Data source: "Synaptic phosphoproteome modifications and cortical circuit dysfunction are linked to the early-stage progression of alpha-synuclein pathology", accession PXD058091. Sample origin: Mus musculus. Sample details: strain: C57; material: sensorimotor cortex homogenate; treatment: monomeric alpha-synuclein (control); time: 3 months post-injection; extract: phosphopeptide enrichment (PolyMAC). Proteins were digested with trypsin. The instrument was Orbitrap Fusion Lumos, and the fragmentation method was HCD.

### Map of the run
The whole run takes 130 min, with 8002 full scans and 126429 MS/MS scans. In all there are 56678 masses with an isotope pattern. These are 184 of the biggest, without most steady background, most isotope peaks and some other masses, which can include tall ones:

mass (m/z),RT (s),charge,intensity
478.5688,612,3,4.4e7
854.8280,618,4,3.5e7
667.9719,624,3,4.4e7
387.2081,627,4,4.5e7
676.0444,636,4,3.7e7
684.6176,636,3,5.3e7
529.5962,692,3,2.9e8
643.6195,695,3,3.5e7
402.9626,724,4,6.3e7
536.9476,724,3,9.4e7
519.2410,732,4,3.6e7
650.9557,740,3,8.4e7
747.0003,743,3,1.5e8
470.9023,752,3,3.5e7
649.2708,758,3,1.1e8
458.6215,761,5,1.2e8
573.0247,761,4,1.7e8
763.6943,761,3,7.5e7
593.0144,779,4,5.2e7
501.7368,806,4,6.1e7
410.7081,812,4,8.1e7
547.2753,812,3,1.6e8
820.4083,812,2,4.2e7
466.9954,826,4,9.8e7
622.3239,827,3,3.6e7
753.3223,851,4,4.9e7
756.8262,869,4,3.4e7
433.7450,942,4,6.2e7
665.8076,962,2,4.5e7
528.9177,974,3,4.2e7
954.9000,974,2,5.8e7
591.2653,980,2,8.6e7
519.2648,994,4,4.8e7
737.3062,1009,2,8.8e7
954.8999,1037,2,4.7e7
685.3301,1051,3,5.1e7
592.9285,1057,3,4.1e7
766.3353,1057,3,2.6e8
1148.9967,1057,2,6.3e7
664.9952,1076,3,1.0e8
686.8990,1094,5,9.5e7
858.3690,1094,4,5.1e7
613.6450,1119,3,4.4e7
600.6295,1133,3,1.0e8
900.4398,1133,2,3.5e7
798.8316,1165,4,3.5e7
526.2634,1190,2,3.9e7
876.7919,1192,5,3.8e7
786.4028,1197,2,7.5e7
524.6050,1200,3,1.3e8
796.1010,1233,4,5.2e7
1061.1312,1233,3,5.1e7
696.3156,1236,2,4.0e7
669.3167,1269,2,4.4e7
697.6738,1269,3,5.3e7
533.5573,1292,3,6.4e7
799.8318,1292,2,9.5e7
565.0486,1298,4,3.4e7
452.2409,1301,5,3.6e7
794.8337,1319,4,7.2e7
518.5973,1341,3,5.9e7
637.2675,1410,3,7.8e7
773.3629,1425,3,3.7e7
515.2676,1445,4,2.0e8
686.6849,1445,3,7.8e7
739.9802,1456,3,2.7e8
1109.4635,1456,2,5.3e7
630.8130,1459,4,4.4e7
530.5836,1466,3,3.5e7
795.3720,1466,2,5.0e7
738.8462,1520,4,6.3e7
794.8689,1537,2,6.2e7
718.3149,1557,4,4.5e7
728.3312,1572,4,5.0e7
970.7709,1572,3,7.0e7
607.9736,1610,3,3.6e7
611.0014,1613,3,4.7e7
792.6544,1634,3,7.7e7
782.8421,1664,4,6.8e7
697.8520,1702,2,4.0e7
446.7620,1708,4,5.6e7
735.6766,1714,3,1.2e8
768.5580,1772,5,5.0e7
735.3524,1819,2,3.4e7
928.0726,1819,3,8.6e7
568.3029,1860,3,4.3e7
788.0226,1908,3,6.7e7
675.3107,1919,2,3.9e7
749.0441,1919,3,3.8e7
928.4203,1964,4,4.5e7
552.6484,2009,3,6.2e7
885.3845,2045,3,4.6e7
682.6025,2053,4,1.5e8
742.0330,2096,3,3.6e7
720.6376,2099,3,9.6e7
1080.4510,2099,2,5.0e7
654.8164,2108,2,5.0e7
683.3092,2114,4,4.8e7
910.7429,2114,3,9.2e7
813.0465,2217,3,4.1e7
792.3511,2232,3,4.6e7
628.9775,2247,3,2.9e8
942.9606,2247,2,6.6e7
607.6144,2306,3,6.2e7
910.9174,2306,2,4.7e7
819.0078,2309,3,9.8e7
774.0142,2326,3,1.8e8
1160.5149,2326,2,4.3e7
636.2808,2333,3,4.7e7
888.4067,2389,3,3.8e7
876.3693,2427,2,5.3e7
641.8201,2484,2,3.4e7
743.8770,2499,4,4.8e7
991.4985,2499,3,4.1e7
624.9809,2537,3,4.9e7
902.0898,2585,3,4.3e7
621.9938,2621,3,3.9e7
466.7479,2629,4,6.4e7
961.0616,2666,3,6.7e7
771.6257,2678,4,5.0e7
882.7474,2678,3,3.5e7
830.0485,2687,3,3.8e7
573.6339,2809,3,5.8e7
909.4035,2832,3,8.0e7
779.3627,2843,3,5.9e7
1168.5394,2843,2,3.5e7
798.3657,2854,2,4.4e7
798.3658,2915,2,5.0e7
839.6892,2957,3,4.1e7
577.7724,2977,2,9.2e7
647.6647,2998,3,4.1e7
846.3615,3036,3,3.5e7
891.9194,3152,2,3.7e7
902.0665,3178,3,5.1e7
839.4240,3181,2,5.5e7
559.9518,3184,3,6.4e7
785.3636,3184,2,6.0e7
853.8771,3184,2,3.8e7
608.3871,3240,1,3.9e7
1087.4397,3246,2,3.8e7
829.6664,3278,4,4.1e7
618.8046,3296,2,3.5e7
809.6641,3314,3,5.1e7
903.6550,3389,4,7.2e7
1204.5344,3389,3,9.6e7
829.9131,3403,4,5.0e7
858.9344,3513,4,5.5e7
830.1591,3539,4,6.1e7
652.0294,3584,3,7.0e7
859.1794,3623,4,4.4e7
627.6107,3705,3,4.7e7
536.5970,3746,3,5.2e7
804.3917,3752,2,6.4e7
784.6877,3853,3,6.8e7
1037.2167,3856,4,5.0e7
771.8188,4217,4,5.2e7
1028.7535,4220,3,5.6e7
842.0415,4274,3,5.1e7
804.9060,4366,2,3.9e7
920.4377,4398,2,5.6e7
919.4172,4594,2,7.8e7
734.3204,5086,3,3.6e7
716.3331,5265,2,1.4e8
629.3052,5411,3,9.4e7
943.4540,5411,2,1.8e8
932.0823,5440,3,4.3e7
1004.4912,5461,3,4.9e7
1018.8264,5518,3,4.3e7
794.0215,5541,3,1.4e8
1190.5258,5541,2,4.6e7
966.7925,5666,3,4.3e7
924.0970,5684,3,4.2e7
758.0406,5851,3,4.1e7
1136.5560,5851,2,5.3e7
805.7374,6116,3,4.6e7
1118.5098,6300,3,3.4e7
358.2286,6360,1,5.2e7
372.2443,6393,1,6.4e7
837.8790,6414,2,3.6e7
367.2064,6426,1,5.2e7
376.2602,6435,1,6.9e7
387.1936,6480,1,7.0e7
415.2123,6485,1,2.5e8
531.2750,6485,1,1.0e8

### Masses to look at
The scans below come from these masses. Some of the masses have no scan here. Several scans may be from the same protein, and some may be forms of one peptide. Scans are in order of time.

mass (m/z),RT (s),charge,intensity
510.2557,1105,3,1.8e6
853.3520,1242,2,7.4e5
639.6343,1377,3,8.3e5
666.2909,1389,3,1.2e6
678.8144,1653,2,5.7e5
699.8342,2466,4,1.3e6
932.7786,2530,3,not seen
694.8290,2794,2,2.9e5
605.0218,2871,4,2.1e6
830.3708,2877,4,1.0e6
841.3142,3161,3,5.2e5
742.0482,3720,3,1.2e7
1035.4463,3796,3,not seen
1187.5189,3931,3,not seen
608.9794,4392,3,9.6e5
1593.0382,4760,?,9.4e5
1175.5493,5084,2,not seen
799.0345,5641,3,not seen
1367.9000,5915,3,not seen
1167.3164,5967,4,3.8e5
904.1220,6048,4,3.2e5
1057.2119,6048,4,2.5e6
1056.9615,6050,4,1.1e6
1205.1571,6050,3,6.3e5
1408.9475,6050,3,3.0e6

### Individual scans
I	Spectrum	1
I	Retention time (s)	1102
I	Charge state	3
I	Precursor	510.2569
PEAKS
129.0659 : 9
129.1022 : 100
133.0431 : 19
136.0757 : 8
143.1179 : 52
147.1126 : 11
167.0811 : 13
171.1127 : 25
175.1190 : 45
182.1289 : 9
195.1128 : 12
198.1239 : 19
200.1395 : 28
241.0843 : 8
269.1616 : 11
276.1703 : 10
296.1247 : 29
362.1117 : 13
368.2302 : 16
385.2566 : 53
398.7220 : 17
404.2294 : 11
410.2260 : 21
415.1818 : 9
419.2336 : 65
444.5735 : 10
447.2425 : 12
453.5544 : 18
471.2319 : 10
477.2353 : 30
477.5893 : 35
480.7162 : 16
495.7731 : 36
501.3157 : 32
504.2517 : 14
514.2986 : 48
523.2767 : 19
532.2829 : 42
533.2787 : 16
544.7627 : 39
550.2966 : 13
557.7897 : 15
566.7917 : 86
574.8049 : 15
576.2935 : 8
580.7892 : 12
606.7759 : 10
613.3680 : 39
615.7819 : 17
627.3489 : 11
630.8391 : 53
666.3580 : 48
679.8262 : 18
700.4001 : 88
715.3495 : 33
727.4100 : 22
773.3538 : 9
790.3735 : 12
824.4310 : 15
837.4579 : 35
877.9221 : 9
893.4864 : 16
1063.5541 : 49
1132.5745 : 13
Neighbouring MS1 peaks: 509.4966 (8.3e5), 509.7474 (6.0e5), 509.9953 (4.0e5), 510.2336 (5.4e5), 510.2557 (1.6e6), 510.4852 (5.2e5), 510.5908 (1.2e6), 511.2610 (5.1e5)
Candidate peptides:
1. VAKS[+79.9663]PEHSVEPIR (99%)
Fragment annotation: 175.12 y1 +R, 385.26 y3 +PI, 514.30 y4 +E, 613.37 y5 +V, 700.40 y6 +S, 837.46 y7 +H, 419.23 y7^2+, 1063.55 y9 +PE, 532.28 y9^2+, 615.78 y10^2+ +S[+79.9663], 679.83 y11^2+ +K, 453.55 y11^3+, 715.35 y12^2+ +A, 477.24 y12^3+, 171.11 b2 +VA, 415.18 b7^2+, 410.23 y7-H2O^2+, 523.28 y9-H2O^2+, 1132.57 y10-H3PO4, 566.79 y10-H3PO4^2+, 606.78 y10-H2O^2+, 630.84 y11-H3PO4^2+, 666.36 y12-H3PO4^2+, 368.23 b4-H3PO4, 143.12 a2, 504.25 precursor-H2O^3+, 200.14 AK internal

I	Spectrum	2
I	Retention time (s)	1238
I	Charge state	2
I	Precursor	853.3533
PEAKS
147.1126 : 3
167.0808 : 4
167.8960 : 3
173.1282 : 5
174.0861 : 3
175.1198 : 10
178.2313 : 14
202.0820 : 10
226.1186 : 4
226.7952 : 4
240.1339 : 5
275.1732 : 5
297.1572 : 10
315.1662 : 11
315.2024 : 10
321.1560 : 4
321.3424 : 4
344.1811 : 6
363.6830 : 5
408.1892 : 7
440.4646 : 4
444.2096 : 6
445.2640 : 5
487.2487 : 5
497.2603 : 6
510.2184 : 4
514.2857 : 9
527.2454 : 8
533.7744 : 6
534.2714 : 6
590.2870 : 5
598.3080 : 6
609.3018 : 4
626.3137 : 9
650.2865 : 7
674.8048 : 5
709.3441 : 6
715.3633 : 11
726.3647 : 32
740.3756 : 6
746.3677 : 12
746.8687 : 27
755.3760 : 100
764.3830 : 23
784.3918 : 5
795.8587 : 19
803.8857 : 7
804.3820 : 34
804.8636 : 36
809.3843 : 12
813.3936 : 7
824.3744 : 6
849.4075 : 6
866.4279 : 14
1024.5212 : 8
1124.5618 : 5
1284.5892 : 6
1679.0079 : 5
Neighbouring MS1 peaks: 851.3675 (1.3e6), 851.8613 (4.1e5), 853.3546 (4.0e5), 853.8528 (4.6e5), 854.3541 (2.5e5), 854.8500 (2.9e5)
Candidate peptides:
1. NSLETVGT[+79.9663]PDS[+79.9663]GRGR (70%)
2. NSLET[+79.9663]VGTPDS[+79.9663]GRGR (30%)
Localization is not certain.
Fragment annotation, assuming the first: 175.12 y1 +R, 445.26 y4 +GRG, 202.08 b2 +NS, 315.17 b3 +L, 444.21 b4 +E, 514.29 y5-H3PO4, 726.36 y7-H3PO4, 363.68 y7-H3PO4^2+, 297.16 b3-H2O, 527.25 b5-H2O, 626.31 b6-H2O, 784.39 b8-H3PO4, 174.09 a2, 344.18 LET internal

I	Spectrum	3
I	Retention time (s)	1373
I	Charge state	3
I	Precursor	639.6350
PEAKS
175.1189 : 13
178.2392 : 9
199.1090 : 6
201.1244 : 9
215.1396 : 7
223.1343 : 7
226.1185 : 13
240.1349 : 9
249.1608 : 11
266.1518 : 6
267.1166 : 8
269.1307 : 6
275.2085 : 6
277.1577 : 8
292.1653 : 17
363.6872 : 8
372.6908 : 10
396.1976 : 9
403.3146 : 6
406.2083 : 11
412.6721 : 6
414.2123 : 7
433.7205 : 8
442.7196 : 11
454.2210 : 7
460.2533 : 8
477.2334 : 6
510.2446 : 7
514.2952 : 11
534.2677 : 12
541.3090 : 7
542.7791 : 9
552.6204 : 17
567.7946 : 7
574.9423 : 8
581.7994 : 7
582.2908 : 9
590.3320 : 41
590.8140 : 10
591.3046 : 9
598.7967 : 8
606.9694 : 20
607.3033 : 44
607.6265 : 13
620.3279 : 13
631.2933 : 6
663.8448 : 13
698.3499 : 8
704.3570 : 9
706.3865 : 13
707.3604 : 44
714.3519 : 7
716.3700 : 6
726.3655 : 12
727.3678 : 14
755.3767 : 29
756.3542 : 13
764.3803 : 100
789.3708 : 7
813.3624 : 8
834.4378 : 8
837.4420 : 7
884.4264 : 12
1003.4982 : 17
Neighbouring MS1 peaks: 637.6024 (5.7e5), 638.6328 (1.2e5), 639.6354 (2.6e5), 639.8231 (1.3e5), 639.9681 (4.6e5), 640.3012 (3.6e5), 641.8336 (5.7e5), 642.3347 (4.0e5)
Candidate peptides:
1. YKNSLETVGTPDS[+79.9663]GRGR (55%)
2. YKNSLETVGT[+79.9663]PDSGRGR (45%)
Localization is not certain.
Fragment annotation, assuming the first: 175.12 y1 +R, 223.13 y4^2+ +GRG, 412.67 y7^2+ +PDS[+79.9663], 756.35 y14^2+, 813.36 y15^2+ +N, 292.17 b2 +YK, 406.21 b3 +N, 726.37 y7-H3PO4, 363.69 y7-H3PO4^2+, 414.21 y8-H3PO4^2+, 884.43 y9-H3PO4, 442.72 y9-H3PO4^2+, 542.78 y11-H3PO4^2+, 607.30 y12-H3PO4^2+, 663.84 y13-H3PO4^2+, 707.36 y14-H3PO4^2+, 764.38 y15-H3PO4^2+, 606.97 precursor-H3PO4^3+, 199.11 TP internal, 201.12 SL internal

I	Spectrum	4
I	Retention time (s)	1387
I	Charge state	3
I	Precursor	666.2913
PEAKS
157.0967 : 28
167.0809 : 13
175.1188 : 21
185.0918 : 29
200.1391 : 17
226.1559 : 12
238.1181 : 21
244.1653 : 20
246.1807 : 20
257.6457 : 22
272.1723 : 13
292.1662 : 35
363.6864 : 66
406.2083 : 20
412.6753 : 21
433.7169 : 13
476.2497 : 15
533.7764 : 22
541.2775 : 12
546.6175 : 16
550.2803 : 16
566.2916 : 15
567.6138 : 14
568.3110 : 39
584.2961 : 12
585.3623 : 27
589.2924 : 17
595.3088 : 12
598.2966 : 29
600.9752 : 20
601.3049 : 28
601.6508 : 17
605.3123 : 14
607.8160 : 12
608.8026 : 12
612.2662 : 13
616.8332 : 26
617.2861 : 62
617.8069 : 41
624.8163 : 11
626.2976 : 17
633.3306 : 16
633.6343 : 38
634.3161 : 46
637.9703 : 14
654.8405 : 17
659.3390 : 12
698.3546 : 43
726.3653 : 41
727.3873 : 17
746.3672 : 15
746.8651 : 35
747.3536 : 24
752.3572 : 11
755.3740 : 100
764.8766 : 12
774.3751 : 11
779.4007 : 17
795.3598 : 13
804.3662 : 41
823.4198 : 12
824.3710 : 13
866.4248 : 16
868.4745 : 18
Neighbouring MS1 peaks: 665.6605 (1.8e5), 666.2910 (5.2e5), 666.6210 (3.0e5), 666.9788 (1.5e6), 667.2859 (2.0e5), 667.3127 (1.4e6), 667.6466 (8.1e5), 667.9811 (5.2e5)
Candidate peptides:
1. YKNSLETVGT[+79.9663]PDS[+79.9663]GRGR (60%)
2. YKNS[+79.9663]LETVGTPDS[+79.9663]GRGR (20%)
3. YKNSLET[+79.9663]VGTPDS[+79.9663]GRGR (5%)
Localization is not certain.
Fragment annotation, assuming the first: 175.12 y1 +R, 612.27 y5, 412.68 y7^2+ +PD, 292.17 b2 +YK, 406.21 b3 +N, 257.65 y5-H3PO4^2+, 726.37 y7-H3PO4, 363.69 y7-H3PO4^2+, 747.35 y14-H3PO4^2+, 804.37 y15-H3PO4^2+, 238.12 b4-H2O^2+, 589.29 b5-NH3, 633.63 precursor-H3PO4^3+

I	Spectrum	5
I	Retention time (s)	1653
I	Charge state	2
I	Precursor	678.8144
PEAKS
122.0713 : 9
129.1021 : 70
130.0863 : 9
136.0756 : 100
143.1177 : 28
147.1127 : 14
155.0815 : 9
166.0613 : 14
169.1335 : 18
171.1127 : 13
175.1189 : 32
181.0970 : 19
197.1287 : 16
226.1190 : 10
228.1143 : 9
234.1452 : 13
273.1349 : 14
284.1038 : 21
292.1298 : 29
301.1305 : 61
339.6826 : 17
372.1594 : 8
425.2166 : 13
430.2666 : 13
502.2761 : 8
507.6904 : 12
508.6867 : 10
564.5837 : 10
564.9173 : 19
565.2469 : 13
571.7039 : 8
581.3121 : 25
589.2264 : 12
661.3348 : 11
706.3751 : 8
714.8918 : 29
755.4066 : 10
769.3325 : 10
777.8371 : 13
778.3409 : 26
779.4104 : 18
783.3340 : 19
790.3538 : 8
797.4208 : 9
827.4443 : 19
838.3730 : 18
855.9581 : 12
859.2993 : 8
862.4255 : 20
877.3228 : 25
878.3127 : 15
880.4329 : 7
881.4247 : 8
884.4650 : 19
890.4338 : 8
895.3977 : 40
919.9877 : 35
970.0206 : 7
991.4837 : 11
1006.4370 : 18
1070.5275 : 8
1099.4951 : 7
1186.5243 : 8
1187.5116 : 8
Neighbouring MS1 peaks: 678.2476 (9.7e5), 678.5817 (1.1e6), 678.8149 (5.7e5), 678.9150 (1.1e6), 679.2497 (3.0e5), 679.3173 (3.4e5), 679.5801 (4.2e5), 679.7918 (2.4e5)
Candidate peptides:
1. AVYQGPGSS[+79.9663]PVKS (70%)
2. AVYQGPGS[+79.9663]SPVKS (20%)
Localization is not certain.
Fragment annotation, assuming the first: 234.15 y2 +KS, 430.27 y4 +PV, 838.37 y8, 895.40 y9 +G, 1186.52 y11 +YQ, 171.11 b2 +AV, 797.42 y9-H3PO4, 1006.44 y10-NH3, 143.12 a2, 136.08 immonium Y

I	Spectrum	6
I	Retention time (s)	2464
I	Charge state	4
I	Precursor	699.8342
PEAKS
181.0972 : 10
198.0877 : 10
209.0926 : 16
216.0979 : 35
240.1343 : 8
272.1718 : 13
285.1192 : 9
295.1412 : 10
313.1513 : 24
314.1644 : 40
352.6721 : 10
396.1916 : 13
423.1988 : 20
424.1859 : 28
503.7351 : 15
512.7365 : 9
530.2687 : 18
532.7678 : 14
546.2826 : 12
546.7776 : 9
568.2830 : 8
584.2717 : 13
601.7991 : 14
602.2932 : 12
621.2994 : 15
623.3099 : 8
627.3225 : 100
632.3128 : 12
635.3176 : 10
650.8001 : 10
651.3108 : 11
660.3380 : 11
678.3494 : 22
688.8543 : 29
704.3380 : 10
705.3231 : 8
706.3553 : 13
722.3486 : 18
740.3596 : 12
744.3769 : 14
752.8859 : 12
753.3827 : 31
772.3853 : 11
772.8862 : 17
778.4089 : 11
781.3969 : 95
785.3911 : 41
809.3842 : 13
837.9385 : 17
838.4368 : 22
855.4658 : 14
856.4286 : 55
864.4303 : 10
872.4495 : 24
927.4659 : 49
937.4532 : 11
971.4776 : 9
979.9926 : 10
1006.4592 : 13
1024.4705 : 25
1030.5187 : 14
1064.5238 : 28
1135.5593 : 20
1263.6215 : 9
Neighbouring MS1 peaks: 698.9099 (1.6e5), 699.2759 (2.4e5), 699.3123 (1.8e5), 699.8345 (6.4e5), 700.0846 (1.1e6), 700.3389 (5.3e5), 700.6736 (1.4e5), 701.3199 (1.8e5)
Candidate peptides:
1. QPSQPTTSQS[+79.9663]LGQLQAHAASAPGSNPR (70%)
2. QPSQPTTS[+79.9663]QSLGQLQAHAASAPGSNPR (25%)
Localization is not certain.
Fragment annotation, assuming the first: 272.17 y2 +PR, 530.27 y5 +GSN, 627.32 y6 +P, 314.16 y6^2+, 785.39 y8 +SA, 856.43 y9 +A, 927.47 y10 +A, 1064.52 y11 +H, 532.77 y11^2+, 1135.56 y12 +A, 568.28 y12^2+, 1263.62 y13 +Q, 632.31 y13^2+, 688.85 y14^2+ +L, 752.89 y15^2+ +Q, 781.40 y16^2+ +G, 837.94 y17^2+ +L, 313.15 b3 +QPS, 740.36 b7, 1006.46 b19^2+, 623.31 y13-H2O^2+, 744.38 y15-NH3^2+, 772.39 y16-H2O^2+, 772.89 y16-NH3^2+, 872.45 y18-H3PO4^2+, 979.99 y20-H3PO4^2+, 1030.52 y21-H3PO4^2+, 209.09 b2-NH3, 295.14 b3-H2O, 423.20 b4-H2O, 424.19 b4-NH3, 621.30 b6-H2O, 722.35 b7-H2O, 809.38 b8-H2O, 1024.47 b10-H3PO4, 198.09 SQ-H2O internal, 216.10 SQ internal, 838.44 y17^2+ iso1

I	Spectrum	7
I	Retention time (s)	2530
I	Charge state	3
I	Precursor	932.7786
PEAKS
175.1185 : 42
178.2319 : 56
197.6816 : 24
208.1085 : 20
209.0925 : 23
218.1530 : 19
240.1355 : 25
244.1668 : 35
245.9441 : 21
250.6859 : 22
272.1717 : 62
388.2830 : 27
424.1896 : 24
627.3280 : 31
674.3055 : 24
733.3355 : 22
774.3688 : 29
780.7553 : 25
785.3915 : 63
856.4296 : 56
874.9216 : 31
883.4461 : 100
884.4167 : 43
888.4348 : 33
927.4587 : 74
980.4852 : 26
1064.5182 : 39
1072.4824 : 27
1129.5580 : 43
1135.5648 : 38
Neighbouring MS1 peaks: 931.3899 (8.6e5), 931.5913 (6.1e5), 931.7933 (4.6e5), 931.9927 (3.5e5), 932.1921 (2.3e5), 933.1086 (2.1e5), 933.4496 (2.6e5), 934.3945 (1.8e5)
Candidate peptides:
1. QPSQPTTSQS[+79.9663]LGQLQAHAASAPGSNPR (35%)
2. QPSQPTTS[+79.9663]QSLGQLQAHAASAPGSNPR (25%)
3. QPSQPTT[+79.9663]SQSLGQLQAHAASAPGSNPR (15%)
4. QPSQPT[+79.9663]TSQSLGQLQAHAASAPGSNPR (15%)
Localization is not certain.
Fragment annotation, assuming the first: 175.12 y1 +R, 272.17 y2 +P, 627.33 y6, 785.39 y8 +SA, 856.43 y9 +A, 927.46 y10 +A, 1064.52 y11 +H, 1135.56 y12 +A, 1129.56 y23-H3PO4^2+, 208.11 b2-H2O, 209.09 b2-NH3, 424.19 b4-NH3

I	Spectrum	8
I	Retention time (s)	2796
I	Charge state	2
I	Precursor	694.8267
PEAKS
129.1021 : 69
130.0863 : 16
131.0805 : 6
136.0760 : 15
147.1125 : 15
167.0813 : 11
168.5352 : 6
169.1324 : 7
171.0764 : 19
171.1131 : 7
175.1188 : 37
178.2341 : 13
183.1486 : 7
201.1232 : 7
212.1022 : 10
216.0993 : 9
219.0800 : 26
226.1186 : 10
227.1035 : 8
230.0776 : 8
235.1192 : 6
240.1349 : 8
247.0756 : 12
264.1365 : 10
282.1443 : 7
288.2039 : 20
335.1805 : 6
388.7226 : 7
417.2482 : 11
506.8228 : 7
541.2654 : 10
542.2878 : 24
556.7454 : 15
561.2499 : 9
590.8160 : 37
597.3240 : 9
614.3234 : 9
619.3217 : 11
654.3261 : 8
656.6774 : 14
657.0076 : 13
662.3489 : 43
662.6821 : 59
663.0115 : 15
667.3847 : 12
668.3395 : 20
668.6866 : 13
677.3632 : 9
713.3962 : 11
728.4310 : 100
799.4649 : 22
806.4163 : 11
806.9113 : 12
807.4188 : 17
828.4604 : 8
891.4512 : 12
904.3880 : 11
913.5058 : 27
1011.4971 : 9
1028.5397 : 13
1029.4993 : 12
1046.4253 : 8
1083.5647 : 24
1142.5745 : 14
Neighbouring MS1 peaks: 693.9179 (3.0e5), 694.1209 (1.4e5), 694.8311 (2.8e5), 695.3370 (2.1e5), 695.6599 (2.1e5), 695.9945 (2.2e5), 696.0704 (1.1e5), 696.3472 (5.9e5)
Candidate peptides:
1. DMNDNAPTIEIR (99%)
Fragment annotation: 175.12 y1 +R, 288.20 y2 +I, 417.25 y3 +E, 728.43 y6 +PTI, 799.46 y7 +A, 913.51 y8 +N, 1028.54 y9 +D, 1142.57 y10 +N, 247.08 b2 +DM, 1011.50 y9-NH3, 219.08 a2

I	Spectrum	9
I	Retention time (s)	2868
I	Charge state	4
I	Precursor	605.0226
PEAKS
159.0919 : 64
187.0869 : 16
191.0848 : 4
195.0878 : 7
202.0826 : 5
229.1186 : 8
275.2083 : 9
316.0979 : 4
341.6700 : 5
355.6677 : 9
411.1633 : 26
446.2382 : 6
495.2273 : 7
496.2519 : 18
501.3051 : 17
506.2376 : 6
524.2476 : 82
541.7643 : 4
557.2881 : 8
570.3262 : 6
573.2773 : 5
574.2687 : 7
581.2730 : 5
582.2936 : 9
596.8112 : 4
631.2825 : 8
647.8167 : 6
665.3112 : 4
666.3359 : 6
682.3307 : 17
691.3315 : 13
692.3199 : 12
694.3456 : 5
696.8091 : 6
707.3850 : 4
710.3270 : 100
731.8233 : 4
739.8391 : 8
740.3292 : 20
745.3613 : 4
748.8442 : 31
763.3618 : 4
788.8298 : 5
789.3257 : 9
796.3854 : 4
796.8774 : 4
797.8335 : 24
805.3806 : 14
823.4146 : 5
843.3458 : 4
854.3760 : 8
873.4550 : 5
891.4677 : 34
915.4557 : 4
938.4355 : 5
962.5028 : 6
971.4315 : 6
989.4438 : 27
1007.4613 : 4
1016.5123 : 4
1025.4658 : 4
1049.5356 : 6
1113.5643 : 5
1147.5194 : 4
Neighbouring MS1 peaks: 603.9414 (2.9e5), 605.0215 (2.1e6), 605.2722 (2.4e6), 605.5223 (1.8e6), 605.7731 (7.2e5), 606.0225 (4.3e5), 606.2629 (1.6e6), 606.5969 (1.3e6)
Candidate peptides:
1. HGTDLWIDSMNSAPSHS[+79.9663]PEKK (98%)
Fragment annotation: 275.21 y2 +KK, 501.31 y4 +PE, 989.44 y8, 495.23 y8^2+, 1147.52 y10 +SA, 574.27 y10^2+, 631.28 y11^2+ +N, 696.81 y12^2+ +M, 797.83 y14^2+ +DS, 854.38 y15^2+ +I, 195.09 b2 +HG, 411.16 b4 +TD, 524.25 b5 +L, 710.33 b6 +W, 355.67 b6^2+, 823.41 b7 +I, 938.44 b8 +D, 1025.47 b9 +S, 570.33 y5-H3PO4, 707.39 y6-H3PO4, 891.47 y8-H3PO4, 971.43 y8-H2O, 446.24 y8-H3PO4^2+, 962.50 y9-H3PO4, 1049.54 y10-H3PO4, 582.29 y11-H3PO4^2+, 647.82 y12-H3PO4^2+, 691.33 y13-H3PO4^2+, 748.84 y14-H3PO4^2+, 788.83 y14-H2O^2+, 789.33 y14-NH3^2+, 805.38 y15-H3PO4^2+, 506.24 b5-H2O, 692.32 b6-H2O, 1007.46 b9-H2O, 496.25 a5, 682.33 a6, 202.08 NS internal, 229.12 DL internal, 159.09 immonium W

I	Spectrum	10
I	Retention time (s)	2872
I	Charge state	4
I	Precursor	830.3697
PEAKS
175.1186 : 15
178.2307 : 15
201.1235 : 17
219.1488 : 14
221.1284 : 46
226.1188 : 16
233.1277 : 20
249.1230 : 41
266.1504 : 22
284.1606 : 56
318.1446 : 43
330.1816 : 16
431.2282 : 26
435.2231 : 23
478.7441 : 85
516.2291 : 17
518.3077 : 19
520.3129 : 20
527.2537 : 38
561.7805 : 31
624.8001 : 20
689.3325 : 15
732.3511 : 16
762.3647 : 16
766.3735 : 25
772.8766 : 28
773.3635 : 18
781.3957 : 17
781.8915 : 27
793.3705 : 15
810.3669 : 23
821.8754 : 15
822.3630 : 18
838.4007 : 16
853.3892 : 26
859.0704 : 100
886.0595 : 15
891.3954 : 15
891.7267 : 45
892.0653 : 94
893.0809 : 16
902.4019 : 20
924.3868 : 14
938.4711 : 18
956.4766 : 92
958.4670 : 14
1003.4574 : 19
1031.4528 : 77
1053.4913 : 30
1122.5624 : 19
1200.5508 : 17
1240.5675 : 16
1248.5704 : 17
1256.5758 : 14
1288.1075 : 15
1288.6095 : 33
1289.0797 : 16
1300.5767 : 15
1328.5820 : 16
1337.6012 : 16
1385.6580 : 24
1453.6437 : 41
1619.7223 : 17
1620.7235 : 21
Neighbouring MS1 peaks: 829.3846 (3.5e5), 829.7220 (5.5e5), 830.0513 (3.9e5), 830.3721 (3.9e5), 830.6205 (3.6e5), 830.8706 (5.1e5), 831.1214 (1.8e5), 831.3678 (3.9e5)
Candidate peptides:
1. LSTFVPYQDRGGQEPAGAGS[+79.9663]PS[+79.9663]PPEDRNTK (70%)
2. LST[+79.9663]FVPYQDRGGQEPAGAGSPS[+79.9663]PPEDRNTK (10%)
Localization is not certain.
Fragment annotation, assuming the first: 518.31 y4, 762.36 y6 +ED, 956.48 y8 +PP, 478.74 y8^2+, 924.39 y25^3+, 201.12 b2 +LS, 838.40 b15^2+, 938.47 y8-H2O, 1122.56 y10-H3PO4, 561.78 y10-H3PO4^2+, 821.88 y16-H3PO4^2+, 284.16 b3-H2O, 431.23 b4-H2O, 226.12 PAG internal, 435.22 STFV internal

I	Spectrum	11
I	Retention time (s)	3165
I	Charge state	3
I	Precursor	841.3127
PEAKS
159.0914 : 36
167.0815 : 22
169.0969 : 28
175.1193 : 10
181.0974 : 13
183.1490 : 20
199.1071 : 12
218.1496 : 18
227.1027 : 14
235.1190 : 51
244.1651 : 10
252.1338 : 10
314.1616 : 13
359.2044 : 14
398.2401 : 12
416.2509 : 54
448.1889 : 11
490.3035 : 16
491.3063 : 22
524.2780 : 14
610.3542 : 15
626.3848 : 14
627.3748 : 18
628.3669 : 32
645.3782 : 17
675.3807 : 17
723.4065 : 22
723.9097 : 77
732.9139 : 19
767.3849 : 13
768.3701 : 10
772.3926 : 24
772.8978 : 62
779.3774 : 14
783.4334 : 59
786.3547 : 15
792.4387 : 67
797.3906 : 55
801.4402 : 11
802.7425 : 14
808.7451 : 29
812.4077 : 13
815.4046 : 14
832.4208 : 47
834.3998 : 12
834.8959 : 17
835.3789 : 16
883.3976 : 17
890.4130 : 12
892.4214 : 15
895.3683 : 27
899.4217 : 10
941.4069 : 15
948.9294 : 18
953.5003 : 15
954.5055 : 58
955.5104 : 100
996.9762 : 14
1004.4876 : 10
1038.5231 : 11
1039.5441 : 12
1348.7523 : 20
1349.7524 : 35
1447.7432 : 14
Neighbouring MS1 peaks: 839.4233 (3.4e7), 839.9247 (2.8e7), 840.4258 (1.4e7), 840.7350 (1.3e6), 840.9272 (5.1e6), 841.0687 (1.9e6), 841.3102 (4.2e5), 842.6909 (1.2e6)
Candidate peptides:
1. EC[+57.0215]SEFGHSDTC[+57.0215]WMPGQSS[+79.9663]PSR (45%)
2. EC[+57.0215]SEFGHSDTC[+57.0215]WMPGQS[+79.9663]SPSR (15%)
Localization is not certain.
Fragment annotation, assuming the first: 175.12 y1 +R, 359.20 y3 +PS, 895.37 y8, 448.19 y8^2+, 797.39 y8-H3PO4, 159.09 immonium W

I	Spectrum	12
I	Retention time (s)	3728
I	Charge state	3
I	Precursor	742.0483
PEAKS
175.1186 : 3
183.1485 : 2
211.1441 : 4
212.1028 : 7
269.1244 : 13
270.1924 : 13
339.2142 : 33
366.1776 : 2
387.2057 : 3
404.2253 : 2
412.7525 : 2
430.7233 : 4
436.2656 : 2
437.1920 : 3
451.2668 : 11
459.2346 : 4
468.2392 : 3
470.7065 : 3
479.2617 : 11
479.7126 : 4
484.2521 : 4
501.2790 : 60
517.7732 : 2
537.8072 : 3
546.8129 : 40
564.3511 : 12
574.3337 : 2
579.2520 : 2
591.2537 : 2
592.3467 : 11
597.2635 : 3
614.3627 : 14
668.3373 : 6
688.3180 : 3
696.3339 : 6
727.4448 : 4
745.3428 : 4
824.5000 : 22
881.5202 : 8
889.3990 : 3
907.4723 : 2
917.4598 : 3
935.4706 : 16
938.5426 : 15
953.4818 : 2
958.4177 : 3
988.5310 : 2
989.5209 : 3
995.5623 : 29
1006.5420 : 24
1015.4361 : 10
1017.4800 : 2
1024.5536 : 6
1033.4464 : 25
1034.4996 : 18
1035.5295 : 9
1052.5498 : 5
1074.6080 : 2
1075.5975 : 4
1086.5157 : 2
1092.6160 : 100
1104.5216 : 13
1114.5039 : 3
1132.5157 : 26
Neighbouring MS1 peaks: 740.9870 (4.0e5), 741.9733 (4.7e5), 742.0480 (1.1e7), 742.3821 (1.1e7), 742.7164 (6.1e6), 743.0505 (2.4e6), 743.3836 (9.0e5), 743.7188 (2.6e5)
Candidate peptides:
1. RLS[+79.9663]PPGGSGSGVPGGGPLLPTAGR (99%)
Fragment annotation: 175.12 y1 +R, 404.23 y4 +TAG, 501.28 y5 +P, 614.36 y6 +L, 727.44 y7 +L, 824.50 y8 +P, 412.75 y8^2+, 881.52 y9 +G, 938.54 y10 +G, 995.56 y11 +G, 1092.62 y12 +P, 546.81 y12^2+, 270.19 b2 +RL, 437.19 b3 +S[+79.9663], 688.32 b6 +PPG, 745.34 b7 +G, 889.40 b9 +SG, 1033.45 b11 +SG, 1132.52 b12 +V, 484.25 y5-NH3, 1074.61 y12-H2O, 1075.60 y12-NH3, 537.81 y12-H2O^2+, 339.21 b3-H3PO4, 436.27 b4-H3PO4, 958.42 b10-H2O, 479.71 b10-H2O^2+, 935.47 b11-H3PO4, 1015.44 b11-H2O, 468.24 b11-H3PO4^2+, 1114.50 b12-H2O, 517.77 b12-H3PO4^2+, 1104.52 a12, 183.15 PL-CO internal, 211.14 PL internal, 212.10 PGG internal, 269.12 PGGG internal, 366.18 PGGGP internal, 479.26 PGGGPL internal

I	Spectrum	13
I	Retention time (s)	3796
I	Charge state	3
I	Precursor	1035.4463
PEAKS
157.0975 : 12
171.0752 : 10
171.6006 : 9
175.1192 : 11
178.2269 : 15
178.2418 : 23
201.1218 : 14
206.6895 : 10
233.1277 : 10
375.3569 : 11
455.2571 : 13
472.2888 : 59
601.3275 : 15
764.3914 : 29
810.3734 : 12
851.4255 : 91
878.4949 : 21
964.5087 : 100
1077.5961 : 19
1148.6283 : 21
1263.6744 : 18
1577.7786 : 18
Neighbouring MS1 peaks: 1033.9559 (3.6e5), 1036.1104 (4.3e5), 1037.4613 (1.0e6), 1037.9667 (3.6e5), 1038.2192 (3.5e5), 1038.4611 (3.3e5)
Candidate peptides: unassigned

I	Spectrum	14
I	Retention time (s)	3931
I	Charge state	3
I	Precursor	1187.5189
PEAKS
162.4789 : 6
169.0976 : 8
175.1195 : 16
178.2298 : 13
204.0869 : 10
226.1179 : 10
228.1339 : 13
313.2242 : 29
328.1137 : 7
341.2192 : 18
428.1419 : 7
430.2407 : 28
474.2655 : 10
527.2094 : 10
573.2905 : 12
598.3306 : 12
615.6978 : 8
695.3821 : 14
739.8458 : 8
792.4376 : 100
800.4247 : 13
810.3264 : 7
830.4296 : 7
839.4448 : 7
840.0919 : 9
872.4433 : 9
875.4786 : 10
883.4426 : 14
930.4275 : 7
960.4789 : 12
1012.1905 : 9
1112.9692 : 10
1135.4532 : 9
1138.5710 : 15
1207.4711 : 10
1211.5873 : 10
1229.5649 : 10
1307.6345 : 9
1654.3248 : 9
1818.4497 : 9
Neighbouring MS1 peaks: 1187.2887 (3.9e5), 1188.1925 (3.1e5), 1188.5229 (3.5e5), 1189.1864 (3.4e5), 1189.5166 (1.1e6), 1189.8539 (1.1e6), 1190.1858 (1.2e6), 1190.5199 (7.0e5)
Candidate peptides:
1. KGTTPSDLT[+79.9663]PDDS[+79.9663]PLQSFPASPTST[+79.9663]PPPAPASR (45%)
2. KGTTPSDLT[+79.9663]PDDSPLQS[+79.9663]FPASPTST[+79.9663]PPPAPASR (15%)
3. KGTTPSDLTPDDS[+79.9663]PLQS[+79.9663]FPASPTST[+79.9663]PPPAPASR (10%)
4. KGTTPSDLT[+79.9663]PDDS[+79.9663]PLQSFPAS[+79.9663]PTSTPPPAPASR (5%)
Localization is not certain.
Fragment annotation, assuming the first: 175.12 y1 +R, 430.24 y4 +PAS, 598.33 y6 +PA, 695.38 y7 +P, 792.44 y8 +P, 800.42 b8, 875.48 y9-H3PO4, 169.10 b2-NH3, 883.44 b9-H3PO4, 328.11 PDD internal

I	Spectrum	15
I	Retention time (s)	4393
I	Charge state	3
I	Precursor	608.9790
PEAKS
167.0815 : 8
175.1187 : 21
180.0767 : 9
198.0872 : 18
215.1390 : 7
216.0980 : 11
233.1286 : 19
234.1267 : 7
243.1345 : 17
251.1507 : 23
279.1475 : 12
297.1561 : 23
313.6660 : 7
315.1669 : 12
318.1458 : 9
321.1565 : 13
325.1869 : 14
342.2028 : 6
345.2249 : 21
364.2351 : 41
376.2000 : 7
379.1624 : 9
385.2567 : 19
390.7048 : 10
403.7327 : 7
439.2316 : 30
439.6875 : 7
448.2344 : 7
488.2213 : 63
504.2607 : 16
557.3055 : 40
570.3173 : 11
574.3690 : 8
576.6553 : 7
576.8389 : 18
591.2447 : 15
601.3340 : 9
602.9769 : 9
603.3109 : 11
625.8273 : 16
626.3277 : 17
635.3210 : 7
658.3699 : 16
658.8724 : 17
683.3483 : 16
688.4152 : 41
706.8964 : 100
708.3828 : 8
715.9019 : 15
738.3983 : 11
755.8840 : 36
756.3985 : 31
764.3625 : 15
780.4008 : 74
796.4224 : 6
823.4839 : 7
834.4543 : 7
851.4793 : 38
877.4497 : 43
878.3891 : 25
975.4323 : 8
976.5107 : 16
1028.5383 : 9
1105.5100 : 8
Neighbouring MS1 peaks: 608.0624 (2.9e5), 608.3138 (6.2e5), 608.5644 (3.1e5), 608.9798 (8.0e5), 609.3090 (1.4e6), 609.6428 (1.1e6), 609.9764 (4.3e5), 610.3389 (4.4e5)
Candidate peptides:
1. QSVPYGMAAVIRS[+79.9663]PLR (90%)
Fragment annotation: 175.12 y1 +R, 385.26 y3 +PL, 625.83 y11^2+, 755.88 y13^2+ +PY, 504.26 y13^3+, 216.10 b2 +QS, 315.17 b3 +V, 576.84 y11-H3PO4^2+, 658.37 y12-H3PO4^2+, 706.90 y13-H3PO4^2+, 198.09 b2-H2O, 297.16 b3-H2O, 602.98 precursor-H2O^3+, 318.15 PYG internal, 603.31 precursor-H2O^3+ iso1, 626.33 y11^2+ iso1, 658.87 y12-H3PO4^2+ iso1

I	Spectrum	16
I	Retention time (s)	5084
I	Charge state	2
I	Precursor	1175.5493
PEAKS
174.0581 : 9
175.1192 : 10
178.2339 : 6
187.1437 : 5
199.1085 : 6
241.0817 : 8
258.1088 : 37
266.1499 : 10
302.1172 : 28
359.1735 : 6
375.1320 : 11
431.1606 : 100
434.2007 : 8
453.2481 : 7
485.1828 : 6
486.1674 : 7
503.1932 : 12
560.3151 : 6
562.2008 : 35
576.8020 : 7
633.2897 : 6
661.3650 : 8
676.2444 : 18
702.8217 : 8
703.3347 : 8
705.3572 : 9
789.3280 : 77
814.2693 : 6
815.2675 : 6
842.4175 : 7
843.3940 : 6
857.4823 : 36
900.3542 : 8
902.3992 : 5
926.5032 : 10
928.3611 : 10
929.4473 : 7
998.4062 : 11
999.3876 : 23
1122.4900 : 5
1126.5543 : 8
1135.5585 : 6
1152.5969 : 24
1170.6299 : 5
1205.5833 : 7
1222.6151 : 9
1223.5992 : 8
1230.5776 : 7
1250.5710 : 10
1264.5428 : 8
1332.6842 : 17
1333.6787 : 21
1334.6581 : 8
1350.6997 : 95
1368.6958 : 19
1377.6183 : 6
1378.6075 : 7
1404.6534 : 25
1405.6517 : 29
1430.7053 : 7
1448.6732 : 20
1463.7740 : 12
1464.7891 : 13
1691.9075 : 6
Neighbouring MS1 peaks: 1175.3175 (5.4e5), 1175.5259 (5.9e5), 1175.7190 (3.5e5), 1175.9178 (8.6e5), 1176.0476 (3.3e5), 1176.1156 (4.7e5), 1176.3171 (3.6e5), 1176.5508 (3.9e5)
Candidate peptides:
1. [+42.0106]-MQEMNLLPTPES[+79.9663]PVTRQEK (99%)
Fragment annotation: 560.32 y4, 661.37 y5 +T, 857.48 y7 +PV, 1250.57 y10 +PES[+79.9663], 1448.67 y12 +PT, 174.06 b1 +[+42.0106]-M, 302.12 b2 +Q, 431.16 b3 +E, 562.20 b4 +M, 676.24 b5 +N, 789.33 b6 +L, 902.40 b7 +L, 926.50 y8-H3PO4, 1152.60 y10-H3PO4, 576.80 y10-H3PO4^2+, 1350.70 y12-H3PO4, 1463.77 y13-H3PO4, 1126.55 precursor-H3PO4^2+, 199.11 PT internal, 258.11 QE internal, 359.17 MNL internal, 375.13 EMN internal, 503.19 QEMN internal, 1464.79 y13-H3PO4 iso1

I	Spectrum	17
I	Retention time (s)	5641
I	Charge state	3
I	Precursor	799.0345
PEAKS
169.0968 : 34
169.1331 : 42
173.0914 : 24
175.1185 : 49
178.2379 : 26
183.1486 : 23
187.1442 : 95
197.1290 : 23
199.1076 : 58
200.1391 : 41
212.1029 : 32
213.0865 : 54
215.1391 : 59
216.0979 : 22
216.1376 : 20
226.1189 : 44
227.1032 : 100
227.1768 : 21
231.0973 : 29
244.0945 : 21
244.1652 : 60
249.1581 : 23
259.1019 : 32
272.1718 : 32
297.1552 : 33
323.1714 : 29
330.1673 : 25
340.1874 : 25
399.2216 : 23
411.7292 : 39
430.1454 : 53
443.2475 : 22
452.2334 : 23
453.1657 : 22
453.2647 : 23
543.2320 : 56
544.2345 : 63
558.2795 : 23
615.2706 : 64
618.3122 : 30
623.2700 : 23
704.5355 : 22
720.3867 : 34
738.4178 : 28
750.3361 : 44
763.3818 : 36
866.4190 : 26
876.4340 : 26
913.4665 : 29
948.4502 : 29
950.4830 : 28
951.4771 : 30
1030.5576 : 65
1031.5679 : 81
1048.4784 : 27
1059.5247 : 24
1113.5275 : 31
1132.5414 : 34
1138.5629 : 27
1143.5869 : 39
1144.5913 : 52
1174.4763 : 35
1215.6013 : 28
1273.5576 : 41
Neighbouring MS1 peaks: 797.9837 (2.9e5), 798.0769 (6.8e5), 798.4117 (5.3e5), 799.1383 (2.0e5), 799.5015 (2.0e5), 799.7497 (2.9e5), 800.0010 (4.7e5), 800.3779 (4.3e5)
Candidate peptides: unknown

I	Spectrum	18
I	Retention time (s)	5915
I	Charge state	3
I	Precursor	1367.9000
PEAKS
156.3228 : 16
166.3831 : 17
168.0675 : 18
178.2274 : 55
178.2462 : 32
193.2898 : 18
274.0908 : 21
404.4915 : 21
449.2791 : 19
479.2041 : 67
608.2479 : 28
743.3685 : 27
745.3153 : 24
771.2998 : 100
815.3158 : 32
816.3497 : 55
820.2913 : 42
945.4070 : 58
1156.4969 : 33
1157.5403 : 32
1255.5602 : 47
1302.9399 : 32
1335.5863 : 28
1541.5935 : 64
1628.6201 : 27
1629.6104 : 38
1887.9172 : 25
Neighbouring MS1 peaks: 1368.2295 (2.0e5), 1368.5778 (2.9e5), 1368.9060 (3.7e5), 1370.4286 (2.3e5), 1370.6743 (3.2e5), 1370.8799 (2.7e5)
Candidate peptides:
1. TETRS[+79.9663]SVSDLVNSLTSEMLMLSPGS[+79.9663]EEDEAHEGC[+57.0215]SR isolated at M+1 (25%)
2. TETRSS[+79.9663]VSDLVNSLTSEMLMLSPGS[+79.9663]EEDEAHEGC[+57.0215]SR isolated at M+1 (20%)
3. TET[+79.9663]RSSVSDLVNSLTSEMLMLSPGS[+79.9663]EEDEAHEGC[+57.0215]SR isolated at M+1 (15%)
4. TETRSSVS[+79.9663]DLVNSLTSEMLMLSPGS[+79.9663]EEDEAHEGC[+57.0215]SR isolated at M+1 (15%)
Localization is not certain.
Fragment annotation, assuming the first: 479.20 y4, 608.25 y5 +E, 745.32 y6 +H, 816.35 y7 +A, 820.29 y14^2+, 1156.50 b10, 1255.56 b11 +V, 1541.59 y14-H3PO4, 771.30 y14-H3PO4^2+, 1628.62 y15-H3PO4, 743.37 b7-H3PO4, 1629.61 y15-H3PO4 iso1

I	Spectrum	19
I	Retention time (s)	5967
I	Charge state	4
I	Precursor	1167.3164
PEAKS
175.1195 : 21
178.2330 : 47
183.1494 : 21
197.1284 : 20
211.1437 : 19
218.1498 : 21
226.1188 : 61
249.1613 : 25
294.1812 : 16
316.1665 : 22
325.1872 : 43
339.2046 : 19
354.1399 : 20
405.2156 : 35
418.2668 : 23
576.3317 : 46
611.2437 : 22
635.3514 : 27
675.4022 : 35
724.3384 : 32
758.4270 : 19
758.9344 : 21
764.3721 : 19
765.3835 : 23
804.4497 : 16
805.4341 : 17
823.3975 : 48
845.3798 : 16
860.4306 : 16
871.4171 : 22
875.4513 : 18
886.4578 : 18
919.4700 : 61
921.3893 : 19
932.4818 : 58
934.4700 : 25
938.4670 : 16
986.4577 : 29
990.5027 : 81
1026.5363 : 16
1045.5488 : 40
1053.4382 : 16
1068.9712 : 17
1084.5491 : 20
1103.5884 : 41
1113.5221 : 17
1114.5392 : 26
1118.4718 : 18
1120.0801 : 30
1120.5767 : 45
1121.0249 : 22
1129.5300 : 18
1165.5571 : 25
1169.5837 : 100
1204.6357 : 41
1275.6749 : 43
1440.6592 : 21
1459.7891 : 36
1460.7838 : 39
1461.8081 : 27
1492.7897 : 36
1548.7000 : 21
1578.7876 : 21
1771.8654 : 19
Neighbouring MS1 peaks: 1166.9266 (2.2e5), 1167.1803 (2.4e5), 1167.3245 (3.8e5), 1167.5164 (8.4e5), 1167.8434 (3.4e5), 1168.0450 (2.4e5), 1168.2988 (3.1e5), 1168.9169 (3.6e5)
Candidate peptides: no peptide assigned

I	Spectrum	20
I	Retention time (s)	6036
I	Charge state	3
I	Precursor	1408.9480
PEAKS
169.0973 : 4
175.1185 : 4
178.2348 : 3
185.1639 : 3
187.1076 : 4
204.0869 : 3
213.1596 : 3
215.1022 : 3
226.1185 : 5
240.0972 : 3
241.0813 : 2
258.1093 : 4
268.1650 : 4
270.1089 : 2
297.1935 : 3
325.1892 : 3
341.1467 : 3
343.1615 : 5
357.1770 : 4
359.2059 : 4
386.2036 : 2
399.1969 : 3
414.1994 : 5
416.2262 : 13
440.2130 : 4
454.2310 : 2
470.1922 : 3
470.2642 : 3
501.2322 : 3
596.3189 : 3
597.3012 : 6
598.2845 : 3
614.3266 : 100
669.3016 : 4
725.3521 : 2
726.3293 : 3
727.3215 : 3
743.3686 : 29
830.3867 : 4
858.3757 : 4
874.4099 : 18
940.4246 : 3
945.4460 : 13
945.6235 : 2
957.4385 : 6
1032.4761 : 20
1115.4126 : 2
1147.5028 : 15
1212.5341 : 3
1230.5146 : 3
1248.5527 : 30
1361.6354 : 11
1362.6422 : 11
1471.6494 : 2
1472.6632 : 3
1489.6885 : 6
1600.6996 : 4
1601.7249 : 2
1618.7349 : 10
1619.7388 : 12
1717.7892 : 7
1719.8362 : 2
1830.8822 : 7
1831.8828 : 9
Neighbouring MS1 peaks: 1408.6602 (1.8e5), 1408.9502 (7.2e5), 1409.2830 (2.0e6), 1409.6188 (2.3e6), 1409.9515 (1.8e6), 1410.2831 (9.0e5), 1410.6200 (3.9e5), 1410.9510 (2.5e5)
Candidate peptides:
1. DVAGASWGNVS[+79.9663]GEEEEEEDGPAVLVEQLTDSAMEPTGPSR (99%)
Fragment annotation: 175.12 y1 +R, 359.21 y3 +PS, 416.23 y4 +G, 614.33 y6 +PT, 743.37 y7 +E, 874.41 y8 +M, 945.45 y9 +A, 1032.48 y10 +S, 1147.50 y11 +D, 1248.55 y12 +T, 1361.64 y13 +L, 1489.69 y14 +Q, 1618.73 y15 +E, 1717.79 y16 +V, 1830.88 y17 +L, 215.10 b2 +DV, 343.16 b4 +AG, 414.20 b5 +A, 501.23 b6 +S, 858.38 b9 +WGN, 957.44 b10 +V, 399.20 y4-NH3, 596.32 y6-H2O, 597.30 y6-NH3, 725.35 y7-H2O, 1472.66 y14-NH3, 1601.72 y15-NH3, 669.30 b7-H2O, 726.33 b8-H2O, 940.42 b10-NH3, 1212.53 b13-H3PO4, 187.11 a2, 386.20 a5, 169.10 PA internal, 185.16 VL-CO internal, 213.16 VL internal, 226.12 GPA internal, 240.10 EQ-H2O internal, 258.11 EQ internal, 268.17 PAV internal, 270.11 DGP internal, 325.19 GPAV internal, 341.15 DGPA internal, 357.18 VEQ internal, 440.21 PTGPS internal, 470.26 LVEQ internal, 1362.64 y13 iso1, 1619.74 y15 iso1, 1831.88 y17 iso1

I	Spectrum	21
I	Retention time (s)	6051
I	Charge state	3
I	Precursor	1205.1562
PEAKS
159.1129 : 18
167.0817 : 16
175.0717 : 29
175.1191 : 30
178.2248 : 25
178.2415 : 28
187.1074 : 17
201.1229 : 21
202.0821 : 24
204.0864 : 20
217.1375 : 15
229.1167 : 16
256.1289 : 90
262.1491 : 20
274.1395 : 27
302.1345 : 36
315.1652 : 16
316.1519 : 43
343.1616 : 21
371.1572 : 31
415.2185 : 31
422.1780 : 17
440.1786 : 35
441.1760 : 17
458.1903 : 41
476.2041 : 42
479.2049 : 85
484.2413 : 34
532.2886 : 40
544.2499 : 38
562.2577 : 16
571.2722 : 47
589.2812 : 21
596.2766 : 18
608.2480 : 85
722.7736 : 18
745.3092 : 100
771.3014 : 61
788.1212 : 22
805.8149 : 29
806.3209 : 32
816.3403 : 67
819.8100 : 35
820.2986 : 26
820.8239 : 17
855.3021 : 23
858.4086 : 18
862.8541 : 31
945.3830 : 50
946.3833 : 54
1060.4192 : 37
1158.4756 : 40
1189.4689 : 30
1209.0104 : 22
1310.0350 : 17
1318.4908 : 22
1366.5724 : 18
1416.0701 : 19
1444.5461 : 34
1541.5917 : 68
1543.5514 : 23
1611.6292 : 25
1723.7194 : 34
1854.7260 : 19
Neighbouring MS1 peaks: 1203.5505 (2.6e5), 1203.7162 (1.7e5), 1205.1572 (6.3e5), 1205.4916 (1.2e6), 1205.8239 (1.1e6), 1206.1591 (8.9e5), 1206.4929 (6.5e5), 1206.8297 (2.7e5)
Candidate peptides:
1. SSVSDLVNSLTSEMLMLS[+79.9663]PGS[+79.9663]EEDEAHEGC[+57.0215]SR (85%)
2. SSVSDLVNS[+79.9663]LTSEMLMLSPGS[+79.9663]EEDEAHEGC[+57.0215]SR (5%)
Localization is not certain.
Fragment annotation, assuming the first: 175.12 y1 +R, 262.15 y2 +S, 422.18 y3 +C[+57.0215], 479.20 y4 +G, 608.25 y5 +E, 745.31 y6 +H, 816.34 y7 +A, 945.38 y8 +E, 1060.42 y9 +D, 1189.47 y10 +E, 1318.49 y11 +E, 820.30 y14^2+ +PGS[+79.9663], 175.07 b2 +SS, 274.14 b3 +V, 476.20 b5 +SD, 589.28 b6 +L, 1444.55 y13-H3PO4, 722.77 y13-H3PO4^2+, 1541.59 y14-H3PO4, 771.30 y14-H3PO4^2+, 256.13 b3-H2O, 343.16 b4-H2O, 458.19 b5-H2O, 571.27 b6-H2O, 159.11 SV-CO internal, 187.11 SV internal, 201.12 SL internal, 202.08 NS internal, 229.12 DL internal, 302.13 VSD internal, 315.17 NSL internal, 316.15 SDL internal, 415.22 VSDL internal, 946.38 y8 iso1

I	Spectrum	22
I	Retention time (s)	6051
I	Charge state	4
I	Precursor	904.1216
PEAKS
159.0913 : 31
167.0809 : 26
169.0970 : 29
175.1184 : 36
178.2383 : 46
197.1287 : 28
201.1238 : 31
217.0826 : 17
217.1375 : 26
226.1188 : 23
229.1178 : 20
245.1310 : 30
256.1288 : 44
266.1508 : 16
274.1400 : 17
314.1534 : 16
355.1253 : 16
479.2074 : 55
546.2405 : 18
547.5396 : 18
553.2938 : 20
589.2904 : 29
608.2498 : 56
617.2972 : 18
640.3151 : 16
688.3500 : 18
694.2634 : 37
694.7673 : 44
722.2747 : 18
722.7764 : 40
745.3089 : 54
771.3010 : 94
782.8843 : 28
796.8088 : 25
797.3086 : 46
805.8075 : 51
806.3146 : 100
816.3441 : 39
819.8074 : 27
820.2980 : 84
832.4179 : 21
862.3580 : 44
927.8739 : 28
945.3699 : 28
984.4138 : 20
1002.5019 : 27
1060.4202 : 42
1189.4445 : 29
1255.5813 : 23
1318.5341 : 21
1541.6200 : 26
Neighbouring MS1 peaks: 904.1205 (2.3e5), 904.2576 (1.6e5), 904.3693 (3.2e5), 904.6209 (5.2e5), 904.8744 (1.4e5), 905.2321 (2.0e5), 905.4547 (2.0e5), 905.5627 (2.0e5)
Same neutral mass as scan 21, in a different charge state and at about the same time. Shared peaks include scan 21's y4, y5, y6, y7, y8, y9, y10 and y14^2+.
Candidate peptides:
1. SSVSDLVNSLTSEMLMLS[+79.9663]PGS[+79.9663]EEDEAHEGC[+57.0215]SR (65%)
2. SSVSDLVNSLTS[+79.9663]EMLMLSPGS[+79.9663]EEDEAHEGC[+57.0215]SR (10%)
3. SSVSDLVNS[+79.9663]LTSEMLMLSPGS[+79.9663]EEDEAHEGC[+57.0215]SR (5%)
4. SSVSDLVNSLT[+79.9663]SEMLMLSPGS[+79.9663]EEDEAHEGC[+57.0215]SR (5%)
Localization is not certain.
Fragment annotation, assuming the first: 175.12 y1 +R, 479.21 y4 +GC[+57.0215]S, 608.25 y5 +E, 745.31 y6 +H, 816.34 y7 +A, 945.37 y8 +E, 1060.42 y9 +D, 1189.44 y10 +E, 820.30 y14^2+, 274.14 b3 +SSV, 589.29 b6 +SDL, 688.35 b7 +V, 1002.50 b10 +NSL, 694.26 y12-H3PO4^2+, 722.78 y13-H3PO4^2+, 1541.62 y14-H3PO4, 771.30 y14-H3PO4^2+, 256.13 b3-H2O, 201.12 SL internal, 217.08 SE internal, 217.14 ML-CO internal, 229.12 DL internal, 245.13 ML internal, 694.77 y12-H3PO4^2+ iso1

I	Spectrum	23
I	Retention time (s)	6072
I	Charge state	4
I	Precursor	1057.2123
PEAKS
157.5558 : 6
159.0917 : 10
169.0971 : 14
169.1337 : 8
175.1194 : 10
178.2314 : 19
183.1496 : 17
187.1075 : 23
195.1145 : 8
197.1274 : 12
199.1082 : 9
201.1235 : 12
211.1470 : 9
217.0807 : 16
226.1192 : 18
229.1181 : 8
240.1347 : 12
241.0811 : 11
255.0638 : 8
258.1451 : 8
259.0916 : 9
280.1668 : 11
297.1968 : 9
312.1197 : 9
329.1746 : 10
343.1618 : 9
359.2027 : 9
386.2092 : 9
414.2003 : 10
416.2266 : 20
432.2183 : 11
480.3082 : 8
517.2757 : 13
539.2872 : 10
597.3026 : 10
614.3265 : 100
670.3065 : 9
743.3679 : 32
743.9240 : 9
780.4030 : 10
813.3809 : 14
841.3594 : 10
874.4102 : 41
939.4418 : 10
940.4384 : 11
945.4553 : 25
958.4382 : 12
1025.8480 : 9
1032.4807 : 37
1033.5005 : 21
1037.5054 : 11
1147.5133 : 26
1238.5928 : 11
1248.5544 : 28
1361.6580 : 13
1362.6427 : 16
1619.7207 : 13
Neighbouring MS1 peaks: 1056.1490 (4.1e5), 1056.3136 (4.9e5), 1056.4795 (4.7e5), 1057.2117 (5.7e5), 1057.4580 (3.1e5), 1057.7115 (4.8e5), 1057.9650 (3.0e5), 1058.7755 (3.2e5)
Candidate peptides:
1. DVAGAS[+79.9663]WGNVSGEEEEEEDGPAVLVEQLTDSAMEPTGPSR isolated at M+1 (45%)
2. DVAGASWGNVS[+79.9663]GEEEEEEDGPAVLVEQLTDSAMEPTGPSR isolated at M+1 (30%)
3. DVAGAS[+79.9663]WGNVSGEEEEEEDGPAVLVEQ[+0.9840]LTDSAMEPTGPSR (10%)
Fragment annotation, assuming the first: 175.12 y1 +R, 359.20 y3 +PS, 416.23 y4 +G, 517.28 y5 +T, 614.33 y6 +P, 743.37 y7 +E, 874.41 y8 +M, 945.46 y9 +A, 1032.48 y10 +S, 1147.51 y11 +D, 1248.55 y12 +T, 343.16 b4, 414.20 b5 +A, 597.30 y6-NH3, 939.44 b10-H3PO4, 187.11 a2, 258.15 a3, 169.10 PA internal, 199.11 PT internal, 201.12 VE-CO internal, 217.08 TD internal, 226.12 GPA internal, 229.12 VE internal, 241.08 EE-H2O internal, 259.09 EE internal, 159.09 immonium W, 940.44 b10-H3PO4 iso1

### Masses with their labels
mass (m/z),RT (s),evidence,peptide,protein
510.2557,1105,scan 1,VAKS[+79.9663]PEHSVEPIR,Kidins220
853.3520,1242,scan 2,NSLETVGT[+79.9663]PDS[+79.9663]GRGR (site uncertain),Syt7 (or a close relative)
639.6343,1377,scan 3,YKNSLETVGTPDS[+79.9663]GRGR (site uncertain),Syt7 (or a close relative)
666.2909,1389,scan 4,YKNSLETVGT[+79.9663]PDS[+79.9663]GRGR (site uncertain),Syt7 (or a close relative)
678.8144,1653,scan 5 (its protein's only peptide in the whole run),AVYQGPGSS[+79.9663]PVKS (site uncertain),Comt (rests on one peptide)
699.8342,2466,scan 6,QPSQPTTSQS[+79.9663]LGQLQAHAASAPGSNPR (site uncertain),Syt7 (or a close relative)
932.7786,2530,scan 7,QPSQPTTSQS[+79.9663]LGQLQAHAASAPGSNPR (site uncertain),Syt7 (or a close relative)
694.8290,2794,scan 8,DMNDNAPTIEIR,Pcdh1
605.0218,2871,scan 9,HGTDLWIDSMNSAPSHS[+79.9663]PEKK,Arfgap2
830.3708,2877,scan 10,LSTFVPYQDRGGQEPAGAGS[+79.9663]PS[+79.9663]PPEDRNTK (uncertain),"Pcdh1, if the peptide is right"
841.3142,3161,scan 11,EC[+57.0215]SEFGHSDTC[+57.0215]WMPGQSS[+79.9663]PSR (only a guess),"Pcdh1, if the peptide is right"
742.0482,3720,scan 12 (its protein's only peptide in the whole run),RLS[+79.9663]PPGGSGSGVPGGGPLLPTAGR,Nlgn2 (rests on one peptide)
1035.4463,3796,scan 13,no label,-
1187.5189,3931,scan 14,KGTTPSDLT[+79.9663]PDDS[+79.9663]PLQSFPASPTST[+79.9663]PPPAPASR (only a guess),"Jph3, if the peptide is right"
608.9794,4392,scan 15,QSVPYGMAAVIRS[+79.9663]PLR,Jph3
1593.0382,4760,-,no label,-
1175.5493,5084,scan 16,[+42.0106]-MQEMNLLPTPES[+79.9663]PVTRQEK,Psmc3
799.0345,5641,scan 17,no label,-
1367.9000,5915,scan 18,TETRS[+79.9663]SVSDLVNSLTSEMLMLSPGS[+79.9663]EEDEAHEGC[+57.0215]SR isolated at M+1 (only a guess),"Syt7 (or a close relative), if the peptide is right"
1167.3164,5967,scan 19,no label,-
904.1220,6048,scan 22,SSVSDLVNSLTSEMLMLS[+79.9663]PGS[+79.9663]EEDEAHEGC[+57.0215]SR (site uncertain),Syt7 (or a close relative)
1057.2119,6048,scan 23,DVAGAS[+79.9663]WGNVSGEEEEEEDGPAVLVEQLTDSAMEPTGPSR isolated at M+1 (modification uncertain),Gnl1
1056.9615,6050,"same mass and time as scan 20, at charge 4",DVAGASWGNVS[+79.9663]GEEEEEEDGPAVLVEQLTDSAMEPTGPSR,Gnl1
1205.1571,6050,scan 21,SSVSDLVNSLTSEMLMLS[+79.9663]PGS[+79.9663]EEDEAHEGC[+57.0215]SR (site uncertain),Syt7 (or a close relative)
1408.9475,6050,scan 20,DVAGASWGNVS[+79.9663]GEEEEEEDGPAVLVEQLTDSAMEPTGPSR,Gnl1

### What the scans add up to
- Scans 2, 3, 4, 6, 7, 21 and 22: 4 peptides of Isoform 4 of Synaptotagmin-7 (Syt7, Q9R0N7-4). These scans cover residues 49-65, 120-146 and 266-297 of its 567 residues. Each could also come from a close relative. Scan 18 may belong here too.